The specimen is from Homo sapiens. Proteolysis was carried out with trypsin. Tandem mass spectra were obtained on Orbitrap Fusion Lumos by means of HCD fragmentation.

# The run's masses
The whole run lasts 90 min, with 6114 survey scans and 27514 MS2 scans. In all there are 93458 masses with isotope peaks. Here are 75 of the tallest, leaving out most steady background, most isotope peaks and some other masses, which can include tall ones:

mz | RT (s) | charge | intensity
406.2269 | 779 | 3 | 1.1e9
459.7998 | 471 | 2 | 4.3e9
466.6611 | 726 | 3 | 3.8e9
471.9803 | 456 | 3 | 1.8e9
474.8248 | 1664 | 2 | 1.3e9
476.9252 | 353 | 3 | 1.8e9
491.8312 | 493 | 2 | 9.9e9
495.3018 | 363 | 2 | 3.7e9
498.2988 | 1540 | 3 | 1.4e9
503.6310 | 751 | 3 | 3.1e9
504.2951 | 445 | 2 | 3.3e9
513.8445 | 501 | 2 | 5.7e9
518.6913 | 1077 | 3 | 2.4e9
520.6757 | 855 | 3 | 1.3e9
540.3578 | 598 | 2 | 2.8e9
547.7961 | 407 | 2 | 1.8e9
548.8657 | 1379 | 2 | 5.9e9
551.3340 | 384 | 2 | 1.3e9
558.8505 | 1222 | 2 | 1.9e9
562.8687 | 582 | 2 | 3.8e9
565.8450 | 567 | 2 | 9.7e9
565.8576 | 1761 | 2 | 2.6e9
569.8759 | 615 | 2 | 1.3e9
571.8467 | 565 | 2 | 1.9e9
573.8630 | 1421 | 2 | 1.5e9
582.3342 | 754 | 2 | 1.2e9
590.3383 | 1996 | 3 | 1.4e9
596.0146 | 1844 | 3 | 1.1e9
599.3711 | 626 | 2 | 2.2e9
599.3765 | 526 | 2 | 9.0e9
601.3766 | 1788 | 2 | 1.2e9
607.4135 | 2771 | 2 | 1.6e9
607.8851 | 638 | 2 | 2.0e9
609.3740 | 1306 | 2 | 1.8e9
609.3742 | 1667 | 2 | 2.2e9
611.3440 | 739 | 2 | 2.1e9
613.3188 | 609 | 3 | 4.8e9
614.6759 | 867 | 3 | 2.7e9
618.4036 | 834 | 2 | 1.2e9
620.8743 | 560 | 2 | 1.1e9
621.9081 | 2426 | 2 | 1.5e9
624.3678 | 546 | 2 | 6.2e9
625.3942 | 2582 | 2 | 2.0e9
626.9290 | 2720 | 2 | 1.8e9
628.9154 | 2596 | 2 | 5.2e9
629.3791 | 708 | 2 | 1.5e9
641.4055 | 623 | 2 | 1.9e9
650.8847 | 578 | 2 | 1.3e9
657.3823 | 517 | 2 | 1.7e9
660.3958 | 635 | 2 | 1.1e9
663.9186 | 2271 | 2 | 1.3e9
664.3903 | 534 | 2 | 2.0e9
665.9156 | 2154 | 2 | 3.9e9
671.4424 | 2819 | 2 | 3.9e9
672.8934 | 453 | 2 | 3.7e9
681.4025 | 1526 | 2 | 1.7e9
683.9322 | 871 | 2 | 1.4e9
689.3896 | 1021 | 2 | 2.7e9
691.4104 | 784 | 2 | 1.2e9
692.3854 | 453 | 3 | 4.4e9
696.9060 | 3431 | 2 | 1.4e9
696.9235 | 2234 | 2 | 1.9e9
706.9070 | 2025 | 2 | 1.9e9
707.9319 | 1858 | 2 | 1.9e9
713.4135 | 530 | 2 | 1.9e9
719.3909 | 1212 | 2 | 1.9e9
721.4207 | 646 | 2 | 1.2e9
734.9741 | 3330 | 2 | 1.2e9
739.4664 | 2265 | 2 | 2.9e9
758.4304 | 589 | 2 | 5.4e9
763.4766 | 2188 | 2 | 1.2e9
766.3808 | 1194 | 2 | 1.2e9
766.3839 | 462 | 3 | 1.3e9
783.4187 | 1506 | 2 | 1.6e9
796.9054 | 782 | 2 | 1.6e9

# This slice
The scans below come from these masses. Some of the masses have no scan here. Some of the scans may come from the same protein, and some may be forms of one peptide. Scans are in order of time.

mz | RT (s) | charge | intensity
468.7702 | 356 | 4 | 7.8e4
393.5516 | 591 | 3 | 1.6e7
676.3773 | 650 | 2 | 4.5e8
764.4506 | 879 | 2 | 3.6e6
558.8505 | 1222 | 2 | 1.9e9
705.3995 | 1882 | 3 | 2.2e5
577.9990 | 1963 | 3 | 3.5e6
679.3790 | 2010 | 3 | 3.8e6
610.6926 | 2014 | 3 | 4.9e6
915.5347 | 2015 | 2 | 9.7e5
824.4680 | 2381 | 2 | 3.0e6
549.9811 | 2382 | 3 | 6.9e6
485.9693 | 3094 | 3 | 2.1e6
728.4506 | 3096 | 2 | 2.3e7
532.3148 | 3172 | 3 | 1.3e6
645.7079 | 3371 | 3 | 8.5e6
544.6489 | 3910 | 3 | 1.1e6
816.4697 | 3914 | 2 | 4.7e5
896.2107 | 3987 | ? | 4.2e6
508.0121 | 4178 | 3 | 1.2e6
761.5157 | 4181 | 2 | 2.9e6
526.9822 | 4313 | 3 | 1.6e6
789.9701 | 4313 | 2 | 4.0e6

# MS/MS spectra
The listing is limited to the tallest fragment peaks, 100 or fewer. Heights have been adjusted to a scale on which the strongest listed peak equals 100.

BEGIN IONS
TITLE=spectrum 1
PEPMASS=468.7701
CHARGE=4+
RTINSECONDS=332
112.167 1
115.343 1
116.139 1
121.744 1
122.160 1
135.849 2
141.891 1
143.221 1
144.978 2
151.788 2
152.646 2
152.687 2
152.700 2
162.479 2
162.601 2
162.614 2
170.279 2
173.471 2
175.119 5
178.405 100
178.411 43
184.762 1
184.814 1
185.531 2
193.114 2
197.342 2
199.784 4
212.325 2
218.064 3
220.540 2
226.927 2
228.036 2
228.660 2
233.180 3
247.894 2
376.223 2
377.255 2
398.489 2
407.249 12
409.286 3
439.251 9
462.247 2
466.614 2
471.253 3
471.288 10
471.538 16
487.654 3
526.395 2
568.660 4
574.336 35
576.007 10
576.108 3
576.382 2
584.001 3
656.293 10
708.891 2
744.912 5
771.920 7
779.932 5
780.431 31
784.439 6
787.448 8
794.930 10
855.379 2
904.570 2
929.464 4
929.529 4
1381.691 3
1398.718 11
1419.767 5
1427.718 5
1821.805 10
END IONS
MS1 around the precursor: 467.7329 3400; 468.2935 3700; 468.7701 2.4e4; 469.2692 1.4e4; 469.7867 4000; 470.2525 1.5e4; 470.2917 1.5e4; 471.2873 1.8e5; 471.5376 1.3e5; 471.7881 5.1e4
Putative peptide: unknown

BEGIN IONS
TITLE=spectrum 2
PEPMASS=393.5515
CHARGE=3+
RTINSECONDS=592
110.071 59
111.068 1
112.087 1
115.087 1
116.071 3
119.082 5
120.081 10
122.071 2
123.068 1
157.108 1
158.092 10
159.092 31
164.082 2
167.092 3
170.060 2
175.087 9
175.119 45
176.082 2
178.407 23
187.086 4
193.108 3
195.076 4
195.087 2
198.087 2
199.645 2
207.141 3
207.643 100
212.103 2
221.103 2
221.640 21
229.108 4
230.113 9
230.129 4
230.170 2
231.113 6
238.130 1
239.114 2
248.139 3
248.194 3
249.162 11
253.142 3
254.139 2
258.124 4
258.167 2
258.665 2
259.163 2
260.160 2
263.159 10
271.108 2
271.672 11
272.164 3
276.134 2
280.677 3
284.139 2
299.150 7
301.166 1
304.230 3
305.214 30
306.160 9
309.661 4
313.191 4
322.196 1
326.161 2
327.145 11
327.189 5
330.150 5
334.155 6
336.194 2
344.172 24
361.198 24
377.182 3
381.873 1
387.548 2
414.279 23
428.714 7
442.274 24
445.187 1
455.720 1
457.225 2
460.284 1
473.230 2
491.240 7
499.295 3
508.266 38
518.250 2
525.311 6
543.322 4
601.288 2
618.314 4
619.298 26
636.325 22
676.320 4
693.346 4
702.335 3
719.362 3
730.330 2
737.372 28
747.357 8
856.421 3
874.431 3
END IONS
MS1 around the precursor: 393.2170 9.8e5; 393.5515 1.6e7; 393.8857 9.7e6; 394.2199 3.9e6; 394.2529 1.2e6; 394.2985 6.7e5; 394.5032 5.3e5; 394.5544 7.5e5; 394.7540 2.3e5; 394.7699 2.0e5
Putative peptide: unidentified

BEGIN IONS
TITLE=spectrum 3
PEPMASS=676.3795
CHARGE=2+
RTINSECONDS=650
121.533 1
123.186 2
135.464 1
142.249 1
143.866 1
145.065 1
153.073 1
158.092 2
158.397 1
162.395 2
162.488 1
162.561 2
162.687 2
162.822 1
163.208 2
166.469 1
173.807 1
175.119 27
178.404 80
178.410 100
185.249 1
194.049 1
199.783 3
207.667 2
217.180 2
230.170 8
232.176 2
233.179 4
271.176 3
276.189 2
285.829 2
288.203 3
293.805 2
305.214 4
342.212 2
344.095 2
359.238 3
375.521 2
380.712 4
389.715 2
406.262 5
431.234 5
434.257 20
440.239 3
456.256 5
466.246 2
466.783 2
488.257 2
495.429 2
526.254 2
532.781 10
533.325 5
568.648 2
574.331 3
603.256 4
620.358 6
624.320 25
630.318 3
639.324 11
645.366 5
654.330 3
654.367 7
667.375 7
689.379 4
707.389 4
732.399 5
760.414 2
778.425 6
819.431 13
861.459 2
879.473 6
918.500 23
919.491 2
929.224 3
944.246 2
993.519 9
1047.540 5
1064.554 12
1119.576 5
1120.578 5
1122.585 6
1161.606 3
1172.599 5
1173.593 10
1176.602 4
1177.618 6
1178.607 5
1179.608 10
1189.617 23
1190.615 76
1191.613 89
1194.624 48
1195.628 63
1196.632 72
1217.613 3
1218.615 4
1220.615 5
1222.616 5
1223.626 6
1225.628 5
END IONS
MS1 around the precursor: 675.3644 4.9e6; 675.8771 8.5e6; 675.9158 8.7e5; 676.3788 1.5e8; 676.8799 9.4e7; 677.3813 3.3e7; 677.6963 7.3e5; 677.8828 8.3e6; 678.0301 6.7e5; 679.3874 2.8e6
Putative peptide: [+304.2071]-EVSSATNALR
Match confidence: near certain
Protein: U1 small nuclear ribonucleoprotein A (SNRPA, P09012)
Identified fragments:
  175.119 y1
  288.203 y2
  359.238 y3
  574.331 y5
  645.366 y6
  732.399 y7
  819.431 y8
  918.500 y9
  434.257 b1
  533.325 b2
  620.358 b3
  707.389 b4
  778.425 b5
  879.473 b6
  993.519 b7
  1064.554 b8
  158.092 y1-17
  271.176 y2-17
  342.212 y3-17
  456.256 y4-17
  689.379 b4-18
  760.414 b5-18
  861.459 b6-18
  406.262 a1
  667.375 precursor-18(2+)
  305.214 tag ion

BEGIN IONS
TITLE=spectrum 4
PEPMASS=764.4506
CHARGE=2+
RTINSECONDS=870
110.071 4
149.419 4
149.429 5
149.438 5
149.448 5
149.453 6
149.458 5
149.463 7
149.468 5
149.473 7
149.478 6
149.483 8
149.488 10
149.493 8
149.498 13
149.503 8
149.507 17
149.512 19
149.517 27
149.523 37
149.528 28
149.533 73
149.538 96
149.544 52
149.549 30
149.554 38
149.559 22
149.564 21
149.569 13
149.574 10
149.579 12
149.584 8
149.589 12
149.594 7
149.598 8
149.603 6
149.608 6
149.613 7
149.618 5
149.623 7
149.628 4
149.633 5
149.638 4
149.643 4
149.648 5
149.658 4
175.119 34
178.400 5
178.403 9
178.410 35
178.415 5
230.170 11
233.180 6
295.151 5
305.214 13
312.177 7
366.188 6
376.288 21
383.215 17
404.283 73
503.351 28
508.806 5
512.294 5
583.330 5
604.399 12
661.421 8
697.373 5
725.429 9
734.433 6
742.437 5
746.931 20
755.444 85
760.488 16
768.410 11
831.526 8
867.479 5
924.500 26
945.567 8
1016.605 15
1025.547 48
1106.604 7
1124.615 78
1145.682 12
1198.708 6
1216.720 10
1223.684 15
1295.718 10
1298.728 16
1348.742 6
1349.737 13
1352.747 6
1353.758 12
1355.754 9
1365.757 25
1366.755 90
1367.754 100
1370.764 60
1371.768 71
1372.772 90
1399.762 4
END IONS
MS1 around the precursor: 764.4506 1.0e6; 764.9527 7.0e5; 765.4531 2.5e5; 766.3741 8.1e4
Putative peptide: unknown

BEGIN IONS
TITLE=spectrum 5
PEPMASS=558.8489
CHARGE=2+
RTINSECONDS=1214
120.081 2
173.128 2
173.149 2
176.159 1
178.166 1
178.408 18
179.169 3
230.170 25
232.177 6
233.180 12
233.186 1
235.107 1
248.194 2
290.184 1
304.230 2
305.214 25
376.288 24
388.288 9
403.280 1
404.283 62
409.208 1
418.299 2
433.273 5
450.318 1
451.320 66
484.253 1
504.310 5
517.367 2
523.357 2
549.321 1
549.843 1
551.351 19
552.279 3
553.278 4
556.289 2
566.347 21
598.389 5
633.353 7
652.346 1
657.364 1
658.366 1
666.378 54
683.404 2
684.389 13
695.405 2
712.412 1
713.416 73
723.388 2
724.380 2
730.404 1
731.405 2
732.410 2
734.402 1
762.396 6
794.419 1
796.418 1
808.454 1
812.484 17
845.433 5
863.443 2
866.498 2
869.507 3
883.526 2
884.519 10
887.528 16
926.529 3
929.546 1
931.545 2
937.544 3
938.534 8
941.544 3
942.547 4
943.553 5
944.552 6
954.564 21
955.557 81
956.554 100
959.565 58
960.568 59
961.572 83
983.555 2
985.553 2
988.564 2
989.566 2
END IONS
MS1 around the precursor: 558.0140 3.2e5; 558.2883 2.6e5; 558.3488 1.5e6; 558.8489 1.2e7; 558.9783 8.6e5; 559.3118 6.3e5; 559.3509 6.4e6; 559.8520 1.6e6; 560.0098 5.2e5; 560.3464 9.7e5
Putative peptide: no peptide assigned

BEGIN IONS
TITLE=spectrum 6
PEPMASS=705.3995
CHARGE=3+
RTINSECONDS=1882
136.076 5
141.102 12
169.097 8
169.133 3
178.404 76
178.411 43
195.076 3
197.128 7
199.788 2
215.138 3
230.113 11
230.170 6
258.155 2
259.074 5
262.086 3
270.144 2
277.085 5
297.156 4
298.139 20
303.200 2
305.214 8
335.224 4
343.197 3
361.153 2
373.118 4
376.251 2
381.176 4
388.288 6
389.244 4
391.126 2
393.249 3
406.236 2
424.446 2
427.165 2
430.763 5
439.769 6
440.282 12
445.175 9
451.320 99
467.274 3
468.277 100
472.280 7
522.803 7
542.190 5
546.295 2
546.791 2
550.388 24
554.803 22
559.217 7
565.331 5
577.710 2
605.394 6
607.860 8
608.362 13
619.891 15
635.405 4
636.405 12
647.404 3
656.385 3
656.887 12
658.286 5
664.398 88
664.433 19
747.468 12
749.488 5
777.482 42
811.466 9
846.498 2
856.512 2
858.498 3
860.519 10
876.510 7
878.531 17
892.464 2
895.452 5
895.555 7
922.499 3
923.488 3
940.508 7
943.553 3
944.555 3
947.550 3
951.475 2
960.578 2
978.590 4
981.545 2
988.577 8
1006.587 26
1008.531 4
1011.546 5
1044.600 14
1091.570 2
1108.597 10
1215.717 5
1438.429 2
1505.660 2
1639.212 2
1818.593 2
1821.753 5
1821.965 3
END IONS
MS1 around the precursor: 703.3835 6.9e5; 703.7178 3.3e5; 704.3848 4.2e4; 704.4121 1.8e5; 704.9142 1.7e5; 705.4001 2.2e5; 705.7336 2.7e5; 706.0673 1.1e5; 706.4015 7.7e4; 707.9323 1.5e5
Putative peptide: [+304.2071]-YPVITQPAEM[+15.9949]NVK[+304.2071]
Match confidence: near certain
Protein: Tubulin polyglutamylase TTLL5 (TTLL5, Q6EMB2)
Identified fragments:
  451.320 y1
  550.388 y2
  664.433 y3
  811.466 y4
  406.236 y4(2+)
  940.508 y5
  1011.546 y6
  1108.597 y7
  554.803 y7(2+)
  468.277 b1
  565.331 b2
  664.398 b3
  777.482 b4
  878.531 b5
  1006.587 b6
  647.404 y3-17
  747.468 y4-64
  876.510 y5-64
  922.499 y5-18
  923.488 y5-17
  947.550 y6-64
  1044.600 y7-64
  1091.570 y7-17
  522.803 y7-64(2+)
  546.295 y7-17(2+)
  860.519 b5-18
  988.577 b6-18
  440.282 a1
  636.405 a3
  749.488 a4
  978.590 a6
  141.102 internal-PA-28
  169.097 internal-PA
  169.133 internal-PV-28
  197.128 internal-PV
  215.138 internal-IT
  230.113 internal-TQ
  259.074 internal-EM[+15.9949]-18
  262.086 internal-M[+15.9949]N
  277.085 internal-EM[+15.9949]
  297.156 internal-QPA
  298.139 internal-PAE
  343.197 internal-ITQ
  361.153 internal-M[+15.9949]NV
  373.118 internal-EM[+15.9949]N-18
  391.126 internal-EM[+15.9949]N
  445.175 internal-PAEM[+15.9949]
  559.217 internal-PAEM[+15.9949]N
  658.286 internal-PAEM[+15.9949]NV
  136.076 Imm-Y
  305.214 tag ion

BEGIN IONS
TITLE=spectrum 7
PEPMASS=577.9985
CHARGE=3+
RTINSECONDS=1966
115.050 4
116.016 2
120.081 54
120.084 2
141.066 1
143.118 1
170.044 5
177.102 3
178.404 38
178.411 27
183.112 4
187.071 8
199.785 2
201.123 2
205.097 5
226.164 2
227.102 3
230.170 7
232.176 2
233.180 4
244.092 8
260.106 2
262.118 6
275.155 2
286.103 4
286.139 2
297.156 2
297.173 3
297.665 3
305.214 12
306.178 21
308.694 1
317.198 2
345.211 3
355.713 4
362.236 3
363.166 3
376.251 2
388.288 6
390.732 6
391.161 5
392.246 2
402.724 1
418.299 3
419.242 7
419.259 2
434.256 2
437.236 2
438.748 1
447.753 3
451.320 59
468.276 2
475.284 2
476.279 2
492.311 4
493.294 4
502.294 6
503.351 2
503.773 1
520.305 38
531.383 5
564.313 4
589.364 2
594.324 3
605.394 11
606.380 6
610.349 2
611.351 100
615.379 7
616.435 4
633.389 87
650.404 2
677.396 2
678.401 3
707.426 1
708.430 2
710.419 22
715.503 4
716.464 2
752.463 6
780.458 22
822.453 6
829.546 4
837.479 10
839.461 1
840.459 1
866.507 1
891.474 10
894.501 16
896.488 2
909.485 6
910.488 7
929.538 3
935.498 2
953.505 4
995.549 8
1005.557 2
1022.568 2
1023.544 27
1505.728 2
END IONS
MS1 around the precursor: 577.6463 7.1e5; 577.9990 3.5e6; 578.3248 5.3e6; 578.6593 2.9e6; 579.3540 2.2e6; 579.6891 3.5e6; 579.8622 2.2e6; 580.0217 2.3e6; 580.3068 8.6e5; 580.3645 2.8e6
Putative peptide: [+304.2071]-STLTDSLVC[+57.0215]K[+304.2071]
Match confidence: near certain
Protein: Elongation factor 2 (EEF2, P13639)
Identified fragments:
  451.320 y1
  226.164 y1(2+)
  611.351 y2
  306.178 y2(2+)
  710.419 y3
  355.713 y3(2+)
  392.246 b1
  493.294 b2
  606.380 b3
  707.426 b4
  822.453 b5
  909.485 b6
  1022.568 b7
  594.324 y2-17
  297.665 y2-17(2+)
  475.284 b2-18
  891.474 b6-18
  305.214 tag ion

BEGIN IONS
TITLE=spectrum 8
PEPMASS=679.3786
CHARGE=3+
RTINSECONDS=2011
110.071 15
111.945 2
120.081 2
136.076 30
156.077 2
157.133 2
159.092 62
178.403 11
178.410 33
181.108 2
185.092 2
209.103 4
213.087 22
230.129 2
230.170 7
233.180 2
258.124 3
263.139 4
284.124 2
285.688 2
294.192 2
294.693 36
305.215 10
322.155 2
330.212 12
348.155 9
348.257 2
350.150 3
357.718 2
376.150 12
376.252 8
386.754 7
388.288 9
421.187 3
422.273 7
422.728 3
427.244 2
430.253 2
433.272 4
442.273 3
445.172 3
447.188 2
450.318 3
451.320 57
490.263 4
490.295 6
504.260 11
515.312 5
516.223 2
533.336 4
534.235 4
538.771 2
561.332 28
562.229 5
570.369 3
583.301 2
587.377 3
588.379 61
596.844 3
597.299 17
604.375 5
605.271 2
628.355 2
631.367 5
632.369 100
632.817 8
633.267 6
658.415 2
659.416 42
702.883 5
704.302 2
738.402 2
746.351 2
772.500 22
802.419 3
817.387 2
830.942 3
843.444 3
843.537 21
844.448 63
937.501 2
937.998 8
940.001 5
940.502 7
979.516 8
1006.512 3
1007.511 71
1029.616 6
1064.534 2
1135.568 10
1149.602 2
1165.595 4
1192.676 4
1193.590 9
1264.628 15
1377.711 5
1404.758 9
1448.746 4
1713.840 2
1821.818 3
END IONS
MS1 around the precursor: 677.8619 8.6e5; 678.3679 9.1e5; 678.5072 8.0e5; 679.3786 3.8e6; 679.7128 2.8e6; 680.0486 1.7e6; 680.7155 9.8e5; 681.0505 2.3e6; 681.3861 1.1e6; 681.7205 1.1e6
Putative peptide: [+304.2071]-AGGAAPDYWALAHK[+304.2071]
Match confidence: near certain
Protein: IQ motif and SEC7 domain-containing protein 1 (IQSEC1, Q6DN90)
Identified fragments:
  451.320 y1
  588.379 y2
  294.693 y2(2+)
  659.416 y3
  330.212 y3(2+)
  772.500 y4
  386.754 y4(2+)
  843.537 y5
  422.273 y5(2+)
  1029.616 y6
  515.312 y6(2+)
  1192.676 y7
  596.844 y7(2+)
  1404.758 y9
  702.883 y9(2+)
  738.402 y10(2+)
  830.942 y13(2+)
  376.252 b1
  433.272 b2
  490.295 b3
  561.332 b4
  632.369 b5
  844.448 b7
  1007.511 b8
  1193.590 b9
  1264.628 b10
  1377.711 b11
  1448.746 b12
  570.369 y2-18
  348.257 a1
  533.336 a4
  604.375 a5
  979.516 a8
  1165.595 a9
  181.108 internal-AH-28
  185.092 internal-PD-28
  209.103 internal-AH
  213.087 internal-PD
  230.129 internal-WA-28
  258.124 internal-WA
  284.124 internal-APD
  322.155 internal-YW-28
  350.150 internal-YW
  376.150 internal-PDY
  421.187 internal-YWA
  447.188 internal-APDY
  562.229 internal-PDYW
  633.267 internal-PDYWA
  746.351 internal-PDYWAL
  110.071 Imm-H
  136.076 Imm-Y
  159.092 Imm-W
  305.215 tag ion

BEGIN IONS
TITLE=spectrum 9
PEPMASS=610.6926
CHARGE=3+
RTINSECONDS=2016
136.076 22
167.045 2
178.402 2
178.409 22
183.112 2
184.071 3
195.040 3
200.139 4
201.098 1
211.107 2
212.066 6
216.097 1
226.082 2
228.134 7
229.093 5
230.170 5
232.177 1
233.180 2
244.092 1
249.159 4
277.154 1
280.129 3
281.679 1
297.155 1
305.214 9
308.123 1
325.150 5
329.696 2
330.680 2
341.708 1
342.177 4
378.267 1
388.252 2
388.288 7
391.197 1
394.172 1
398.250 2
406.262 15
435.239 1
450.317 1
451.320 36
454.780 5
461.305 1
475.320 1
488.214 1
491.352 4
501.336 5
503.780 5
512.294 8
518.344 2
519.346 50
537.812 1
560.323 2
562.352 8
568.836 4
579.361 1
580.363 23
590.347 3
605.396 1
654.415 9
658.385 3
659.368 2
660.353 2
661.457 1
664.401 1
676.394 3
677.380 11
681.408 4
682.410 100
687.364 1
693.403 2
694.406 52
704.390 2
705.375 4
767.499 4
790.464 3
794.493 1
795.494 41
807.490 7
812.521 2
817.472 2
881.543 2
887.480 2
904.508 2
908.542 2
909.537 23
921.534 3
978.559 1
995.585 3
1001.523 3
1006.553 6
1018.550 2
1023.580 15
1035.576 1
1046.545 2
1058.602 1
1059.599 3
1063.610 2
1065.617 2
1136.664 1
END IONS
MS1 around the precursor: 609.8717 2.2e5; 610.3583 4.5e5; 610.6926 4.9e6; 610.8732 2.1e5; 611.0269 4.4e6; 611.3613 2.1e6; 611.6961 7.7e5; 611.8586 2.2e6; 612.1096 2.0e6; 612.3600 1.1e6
Putative peptide: [+304.2071]-TIYINNLNEK[+304.2071]
Match confidence: near certain
Protein: U1 small nuclear ribonucleoprotein A (SNRPA, P09012)
Identified fragments:
  451.320 y1
  580.363 y2
  694.406 y3
  807.490 y4
  921.534 y5
  1035.576 y6
  406.262 b1
  519.346 b2
  682.410 b3
  795.494 b4
  909.537 b5
  1023.580 b6
  1136.664 b7
  562.352 y2-18
  281.679 y2-18(2+)
  676.394 y3-18
  677.380 y3-17
  790.464 y4-17
  904.508 y5-17
  1018.550 y6-17
  704.390 y9-17(2+)
  501.336 b2-18
  664.401 b3-18
  1006.553 b6-17
  378.267 a1
  491.352 a2
  654.415 a3
  767.499 a4
  881.543 a5
  995.585 a6
  200.139 internal-IN-28
  201.098 internal-NN-28
  216.097 internal-NE-28
  226.082 internal-NE-18
  228.134 internal-IN
  229.093 internal-NN
  244.092 internal-NE
  249.159 internal-IY-28
  277.154 internal-IY
  342.177 internal-INN
  391.197 internal-YIN
  136.076 Imm-Y
  305.214 tag ion

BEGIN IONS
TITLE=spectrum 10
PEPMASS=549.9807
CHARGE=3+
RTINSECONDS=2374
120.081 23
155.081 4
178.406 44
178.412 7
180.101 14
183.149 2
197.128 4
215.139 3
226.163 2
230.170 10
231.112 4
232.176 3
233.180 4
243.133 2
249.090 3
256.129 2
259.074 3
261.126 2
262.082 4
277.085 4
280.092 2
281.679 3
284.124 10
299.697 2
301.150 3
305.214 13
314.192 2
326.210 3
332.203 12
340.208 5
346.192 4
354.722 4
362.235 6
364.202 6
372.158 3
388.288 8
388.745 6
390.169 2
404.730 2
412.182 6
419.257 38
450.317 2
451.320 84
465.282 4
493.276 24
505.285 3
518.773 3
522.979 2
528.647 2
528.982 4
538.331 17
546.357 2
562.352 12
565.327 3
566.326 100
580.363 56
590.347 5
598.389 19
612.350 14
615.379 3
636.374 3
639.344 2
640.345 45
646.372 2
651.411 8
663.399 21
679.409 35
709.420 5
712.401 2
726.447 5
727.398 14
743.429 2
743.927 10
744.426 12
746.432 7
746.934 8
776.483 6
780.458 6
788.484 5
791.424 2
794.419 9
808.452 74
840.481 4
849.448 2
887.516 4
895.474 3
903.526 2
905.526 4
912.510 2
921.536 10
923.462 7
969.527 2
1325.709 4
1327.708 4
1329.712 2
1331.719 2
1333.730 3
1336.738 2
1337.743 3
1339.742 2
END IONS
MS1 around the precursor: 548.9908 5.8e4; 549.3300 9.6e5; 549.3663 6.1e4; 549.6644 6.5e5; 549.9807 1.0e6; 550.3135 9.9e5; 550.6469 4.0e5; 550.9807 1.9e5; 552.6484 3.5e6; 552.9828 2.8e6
Putative peptide: [+304.2071]-NFIELM[+15.9949]EK[+304.2071]
Match confidence: near certain
Protein: Voltage-dependent calcium channel subunit alpha-2/delta-2 (CACNA2D2, Q9NY47)
Identified fragments:
  451.320 y1
  226.163 y1(2+)
  580.363 y2
  727.398 y3
  364.202 y3(2+)
  840.481 y4
  969.527 y5
  419.257 b1
  566.326 b2
  679.409 b3
  808.452 b4
  921.536 b5
  562.352 y2-18
  281.679 y2-18(2+)
  663.399 y3-64
  332.203 y3-64(2+)
  776.483 y4-64
  905.526 y5-64
  791.424 b4-17
  903.526 b5-18
  538.331 a2
  651.411 a3
  780.458 a4
  528.647 precursor-64(3+)
  215.139 internal-IE-28
  243.133 internal-IE
  249.090 internal-M[+15.9949]E-28
  259.074 internal-M[+15.9949]E-18
  261.126 internal-LM[+15.9949]
  277.085 internal-M[+15.9949]E
  372.158 internal-ELM[+15.9949]-18
  390.169 internal-ELM[+15.9949]
  120.081 Imm-F
  305.214 tag ion
  528.982 precursor-64(3+) M+1

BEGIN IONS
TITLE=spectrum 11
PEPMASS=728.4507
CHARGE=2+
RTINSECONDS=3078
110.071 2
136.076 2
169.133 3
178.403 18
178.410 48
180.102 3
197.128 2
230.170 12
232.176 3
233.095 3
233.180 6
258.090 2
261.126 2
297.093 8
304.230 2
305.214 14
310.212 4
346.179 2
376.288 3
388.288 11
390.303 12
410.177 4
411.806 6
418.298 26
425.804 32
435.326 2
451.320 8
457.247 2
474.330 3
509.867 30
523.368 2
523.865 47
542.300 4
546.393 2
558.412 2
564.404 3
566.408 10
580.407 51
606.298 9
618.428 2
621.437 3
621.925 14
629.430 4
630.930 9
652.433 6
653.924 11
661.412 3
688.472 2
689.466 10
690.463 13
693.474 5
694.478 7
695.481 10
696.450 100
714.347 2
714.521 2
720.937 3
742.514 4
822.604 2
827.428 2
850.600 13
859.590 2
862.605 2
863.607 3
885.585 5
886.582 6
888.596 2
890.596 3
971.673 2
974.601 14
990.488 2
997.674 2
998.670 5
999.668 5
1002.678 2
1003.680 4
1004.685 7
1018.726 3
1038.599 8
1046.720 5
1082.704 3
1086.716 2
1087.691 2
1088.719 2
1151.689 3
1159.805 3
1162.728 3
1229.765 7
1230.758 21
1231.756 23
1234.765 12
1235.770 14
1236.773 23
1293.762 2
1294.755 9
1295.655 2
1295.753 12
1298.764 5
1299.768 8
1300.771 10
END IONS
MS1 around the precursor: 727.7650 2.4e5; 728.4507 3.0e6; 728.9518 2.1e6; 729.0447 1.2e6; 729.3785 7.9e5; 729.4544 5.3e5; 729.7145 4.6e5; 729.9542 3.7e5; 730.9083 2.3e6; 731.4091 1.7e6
Putative peptide: [+304.2071]-IK[+304.2071]PVLM[+15.9949]M
Match confidence: very likely
Protein: Elongation factor 2 (EEF2, P13639)
Identified fragments:
  297.093 y2
  410.177 y3
  606.298 y5
  1038.599 y6
  418.298 b1
  850.600 b2
  1046.720 b4
  523.865 b4(2+)
  1159.805 b5
  580.407 b5(2+)
  653.924 b6(2+)
  233.095 y2-64
  346.179 y3-64
  542.300 y5-64
  974.601 y6-64
  390.303 a1
  822.604 a2
  1018.726 a4
  696.450 precursor-64(2+)
  310.212 internal-PVL
  457.247 internal-PVLM[+15.9949]
  629.430 internal-K[+304.2071]PV
  742.514 internal-K[+304.2071]PVL
  305.214 tag ion

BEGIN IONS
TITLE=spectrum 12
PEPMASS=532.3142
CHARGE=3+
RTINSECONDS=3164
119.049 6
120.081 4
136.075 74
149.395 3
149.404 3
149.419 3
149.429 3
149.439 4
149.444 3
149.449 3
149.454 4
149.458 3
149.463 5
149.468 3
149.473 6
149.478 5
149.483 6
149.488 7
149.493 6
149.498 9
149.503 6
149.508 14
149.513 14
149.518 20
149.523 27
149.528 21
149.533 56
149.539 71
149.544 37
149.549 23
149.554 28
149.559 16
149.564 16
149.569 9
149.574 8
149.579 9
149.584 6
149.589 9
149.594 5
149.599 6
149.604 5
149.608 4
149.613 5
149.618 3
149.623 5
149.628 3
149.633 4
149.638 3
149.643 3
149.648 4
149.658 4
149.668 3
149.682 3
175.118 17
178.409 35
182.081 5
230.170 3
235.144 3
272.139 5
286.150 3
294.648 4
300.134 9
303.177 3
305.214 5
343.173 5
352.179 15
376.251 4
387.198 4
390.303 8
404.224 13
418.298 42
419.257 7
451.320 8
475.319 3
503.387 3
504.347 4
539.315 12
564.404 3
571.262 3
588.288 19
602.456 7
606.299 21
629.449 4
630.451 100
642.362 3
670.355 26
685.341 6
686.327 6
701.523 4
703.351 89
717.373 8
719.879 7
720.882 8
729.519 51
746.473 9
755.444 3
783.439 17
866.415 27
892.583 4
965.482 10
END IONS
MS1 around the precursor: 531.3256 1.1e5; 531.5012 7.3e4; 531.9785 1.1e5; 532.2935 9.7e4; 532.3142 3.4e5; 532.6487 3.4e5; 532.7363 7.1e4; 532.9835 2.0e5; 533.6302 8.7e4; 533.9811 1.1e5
Putative peptide: [+304.2071]-LLVVYPW[+15.9949]TQR
Match confidence: likely
Protein: Hemoglobin fetal subunit beta (P02081, Bos taurus) (or a close relative), a common contaminant, if the peptide is right
Identified fragments:
  175.118 y1
  303.177 y2
  404.224 y3
  606.299 y4
  703.351 y5
  352.179 y5(2+)
  866.415 y6
  965.482 y7
  418.298 b1
  630.451 b3
  729.519 b4
  892.583 b5
  286.150 y2-17
  387.198 y3-17
  588.288 y4-18
  294.648 y4-18(2+)
  685.341 y5-18
  686.327 y5-17
  343.173 y5-18(2+)
  390.303 a1
  503.387 a2
  602.456 a3
  701.523 a4
  272.139 internal-PW[+15.9949]-28
  300.134 internal-PW[+15.9949]
  136.075 Imm-Y
  305.214 tag ion

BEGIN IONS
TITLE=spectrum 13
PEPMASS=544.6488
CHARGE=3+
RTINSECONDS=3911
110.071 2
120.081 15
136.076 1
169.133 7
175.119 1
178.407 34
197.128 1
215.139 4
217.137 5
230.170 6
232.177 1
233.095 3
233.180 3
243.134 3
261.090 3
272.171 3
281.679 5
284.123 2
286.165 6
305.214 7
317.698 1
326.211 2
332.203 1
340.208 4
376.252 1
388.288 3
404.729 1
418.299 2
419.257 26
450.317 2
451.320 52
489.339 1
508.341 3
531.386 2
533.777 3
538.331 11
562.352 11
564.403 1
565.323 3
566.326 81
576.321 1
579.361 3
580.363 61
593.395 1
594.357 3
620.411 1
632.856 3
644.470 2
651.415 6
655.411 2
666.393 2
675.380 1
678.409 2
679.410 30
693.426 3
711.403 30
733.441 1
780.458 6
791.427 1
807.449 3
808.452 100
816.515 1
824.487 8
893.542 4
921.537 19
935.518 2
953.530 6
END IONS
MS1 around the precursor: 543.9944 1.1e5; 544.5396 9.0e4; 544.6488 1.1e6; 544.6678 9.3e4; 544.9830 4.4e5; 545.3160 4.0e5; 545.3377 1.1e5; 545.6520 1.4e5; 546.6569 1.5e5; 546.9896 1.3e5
Against scan 10, this peptide measures about 16.00 Da lighter. The peaks in common include scan 10's b1, b2, b3, b4, b5, y1 and y2. Moved by the same mass: scan 10's y3 to 711.403, y4 to 824.487, y5 to 953.530.
Putative peptide: [+304.2071]-NFIELMEK[+304.2071]
Match confidence: near certain
Protein: Voltage-dependent calcium channel subunit alpha-2/delta-2 (CACNA2D2, Q9NY47)
Identified fragments:
  451.320 y1
  580.363 y2
  711.403 y3
  824.487 y4
  953.530 y5
  419.257 b1
  566.326 b2
  679.410 b3
  808.452 b4
  921.537 b5
  562.352 y2-18
  281.679 y2-18(2+)
  935.518 y5-18
  791.427 b4-17
  538.331 a2
  651.415 a3
  780.458 a4
  893.542 a5
  215.139 internal-IE-28
  233.095 internal-ME-28
  243.134 internal-IE
  261.090 internal-ME
  120.081 Imm-F
  305.214 tag ion

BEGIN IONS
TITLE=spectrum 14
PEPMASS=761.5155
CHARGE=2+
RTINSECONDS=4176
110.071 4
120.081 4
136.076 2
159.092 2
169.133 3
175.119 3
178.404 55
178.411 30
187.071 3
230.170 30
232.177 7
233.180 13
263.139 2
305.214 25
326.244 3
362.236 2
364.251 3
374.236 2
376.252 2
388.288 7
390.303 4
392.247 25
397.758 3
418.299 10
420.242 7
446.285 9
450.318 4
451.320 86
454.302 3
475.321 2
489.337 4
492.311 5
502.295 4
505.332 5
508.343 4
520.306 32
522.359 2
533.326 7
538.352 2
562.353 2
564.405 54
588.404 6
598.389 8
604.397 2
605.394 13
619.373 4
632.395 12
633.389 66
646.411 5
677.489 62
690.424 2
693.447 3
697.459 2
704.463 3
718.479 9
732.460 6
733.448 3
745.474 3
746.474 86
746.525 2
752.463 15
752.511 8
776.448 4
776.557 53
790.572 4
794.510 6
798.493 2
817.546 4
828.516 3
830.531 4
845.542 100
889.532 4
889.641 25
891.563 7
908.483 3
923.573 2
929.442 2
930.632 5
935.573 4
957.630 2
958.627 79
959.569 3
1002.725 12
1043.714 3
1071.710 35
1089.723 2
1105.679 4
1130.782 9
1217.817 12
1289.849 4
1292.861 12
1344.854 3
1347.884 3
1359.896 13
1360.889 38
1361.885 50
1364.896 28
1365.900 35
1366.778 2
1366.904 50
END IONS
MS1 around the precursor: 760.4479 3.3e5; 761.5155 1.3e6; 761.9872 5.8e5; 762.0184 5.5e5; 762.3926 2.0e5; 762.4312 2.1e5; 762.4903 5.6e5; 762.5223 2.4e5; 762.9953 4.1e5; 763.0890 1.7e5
Putative peptide: [+304.2071]-SQLIVLLK[+304.2071]
Match confidence: near certain
Protein: H(+)/Cl(-) exchange transporter 7 (CLCN7, P51798)
Identified fragments:
  451.320 y1
  564.405 y2
  677.489 y3
  776.557 y4
  889.641 y5
  1002.725 y6
  1130.782 y7
  392.247 b1
  520.306 b2
  633.389 b3
  746.474 b4
  845.542 b5
  958.627 b6
  1071.710 b7
  502.295 b2-18
  828.516 b5-17
  364.251 a1
  492.311 a2
  605.394 a3
  718.479 a4
  817.546 a5
  930.632 a6
  1043.714 a7
  752.511 precursor-18(2+)
  326.244 internal-LIV
  454.302 internal-QLIV
  305.214 tag ion

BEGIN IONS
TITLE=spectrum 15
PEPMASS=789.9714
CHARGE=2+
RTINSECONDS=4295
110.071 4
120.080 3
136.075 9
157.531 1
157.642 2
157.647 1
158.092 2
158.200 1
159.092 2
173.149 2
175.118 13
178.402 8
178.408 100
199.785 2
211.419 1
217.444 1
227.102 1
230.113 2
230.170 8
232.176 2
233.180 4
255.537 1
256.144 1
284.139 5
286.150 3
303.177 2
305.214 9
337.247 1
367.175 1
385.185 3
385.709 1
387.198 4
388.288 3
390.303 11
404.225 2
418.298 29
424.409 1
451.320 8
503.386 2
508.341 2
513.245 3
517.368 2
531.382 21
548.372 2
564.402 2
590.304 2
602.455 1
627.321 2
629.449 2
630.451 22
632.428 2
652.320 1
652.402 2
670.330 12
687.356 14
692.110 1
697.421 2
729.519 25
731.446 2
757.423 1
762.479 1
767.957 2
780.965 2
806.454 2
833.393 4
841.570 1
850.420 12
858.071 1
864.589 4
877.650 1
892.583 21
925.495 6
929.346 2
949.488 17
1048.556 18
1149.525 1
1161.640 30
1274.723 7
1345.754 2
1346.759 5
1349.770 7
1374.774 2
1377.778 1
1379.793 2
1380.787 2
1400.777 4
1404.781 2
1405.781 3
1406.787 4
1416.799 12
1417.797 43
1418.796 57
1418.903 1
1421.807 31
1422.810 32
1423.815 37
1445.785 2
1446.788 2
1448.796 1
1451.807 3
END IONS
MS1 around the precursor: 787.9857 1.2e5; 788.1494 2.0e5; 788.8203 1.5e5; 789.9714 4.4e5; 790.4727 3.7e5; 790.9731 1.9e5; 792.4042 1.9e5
Putative peptide: [+304.2071]-LLVVYPWTQR
Match confidence: near certain
Protein: Hemoglobin fetal subunit beta (P02081, Bos taurus) (or a close relative), a common contaminant
Identified fragments:
  175.118 y1
  303.177 y2
  404.225 y3
  590.304 y4
  687.356 y5
  850.420 y6
  949.488 y7
  1048.556 y8
  1161.640 y9
  418.298 b1
  531.382 b2
  630.451 b3
  729.519 b4
  892.583 b5
  158.092 y1-17
  286.150 y2-17
  387.198 y3-17
  670.330 y5-17
  833.393 y6-17
  390.303 a1
  503.386 a2
  602.455 a3
  864.589 a5
  780.965 precursor-18(2+)
  367.175 internal-PWT-18
  385.185 internal-PWT
  513.245 internal-PWTQ
  136.075 Imm-Y
  159.092 Imm-W
  305.214 tag ion

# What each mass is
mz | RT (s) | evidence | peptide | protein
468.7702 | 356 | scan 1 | no label | -
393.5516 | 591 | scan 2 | no label | -
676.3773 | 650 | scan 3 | [+304.2071]-EVSSATNALR | SNRPA
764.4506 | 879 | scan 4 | no label | -
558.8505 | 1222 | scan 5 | no label | -
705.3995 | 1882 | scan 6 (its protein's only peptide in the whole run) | [+304.2071]-YPVITQPAEM[+15.9949]NVK[+304.2071] | TTLL5 (rests on one peptide)
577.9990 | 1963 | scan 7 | [+304.2071]-STLTDSLVC[+57.0215]K[+304.2071] | EEF2
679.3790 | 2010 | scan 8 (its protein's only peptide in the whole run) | [+304.2071]-AGGAAPDYWALAHK[+304.2071] | IQSEC1 (rests on one peptide)
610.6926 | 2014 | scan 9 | [+304.2071]-TIYINNLNEK[+304.2071] | SNRPA
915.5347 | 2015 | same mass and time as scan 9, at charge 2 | [+304.2071]-TIYINNLNEK[+304.2071] | SNRPA
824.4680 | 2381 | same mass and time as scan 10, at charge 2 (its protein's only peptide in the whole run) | [+304.2071]-NFIELM[+15.9949]EK[+304.2071] | CACNA2D2 (rests on one peptide)
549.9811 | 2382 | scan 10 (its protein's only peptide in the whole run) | [+304.2071]-NFIELM[+15.9949]EK[+304.2071] | CACNA2D2 (rests on one peptide)
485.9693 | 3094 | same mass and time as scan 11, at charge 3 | [+304.2071]-IK[+304.2071]PVLM[+15.9949]M | EEF2
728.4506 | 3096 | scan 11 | [+304.2071]-IK[+304.2071]PVLM[+15.9949]M | EEF2
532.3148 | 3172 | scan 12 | [+304.2071]-LLVVYPW[+15.9949]TQR (uncertain) | Hemoglobin fetal subunit beta (P02081) of Bos taurus (or a close relative), a contaminant, if the peptide is right
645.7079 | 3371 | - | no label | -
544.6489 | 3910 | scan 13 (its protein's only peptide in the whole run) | [+304.2071]-NFIELMEK[+304.2071] | CACNA2D2 (rests on one peptide)
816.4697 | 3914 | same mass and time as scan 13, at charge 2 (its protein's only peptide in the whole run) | [+304.2071]-NFIELMEK[+304.2071] | CACNA2D2 (rests on one peptide)
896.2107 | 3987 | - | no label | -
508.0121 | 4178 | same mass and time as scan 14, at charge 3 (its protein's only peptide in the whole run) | [+304.2071]-SQLIVLLK[+304.2071] | CLCN7 (rests on one peptide)
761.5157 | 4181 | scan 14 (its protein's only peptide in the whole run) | [+304.2071]-SQLIVLLK[+304.2071] | CLCN7 (rests on one peptide)
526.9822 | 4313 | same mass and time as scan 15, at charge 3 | [+304.2071]-LLVVYPWTQR | Hemoglobin fetal subunit beta (P02081) of Bos taurus (or a close relative), a contaminant
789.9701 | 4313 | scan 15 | [+304.2071]-LLVVYPWTQR | Hemoglobin fetal subunit beta (P02081) of Bos taurus (or a close relative), a contaminant

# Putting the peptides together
- Scans 3 and 9: 2 peptides of U1 small nuclear ribonucleoprotein A (SNRPA, P09012). These scans cover residues 11-20 and 61-70 of its 282 residues.
- Scans 7 and 11: 2 peptides of Elongation factor 2 (EEF2, P13639). These scans cover residues 33-42 and 151-157 of its 858 residues.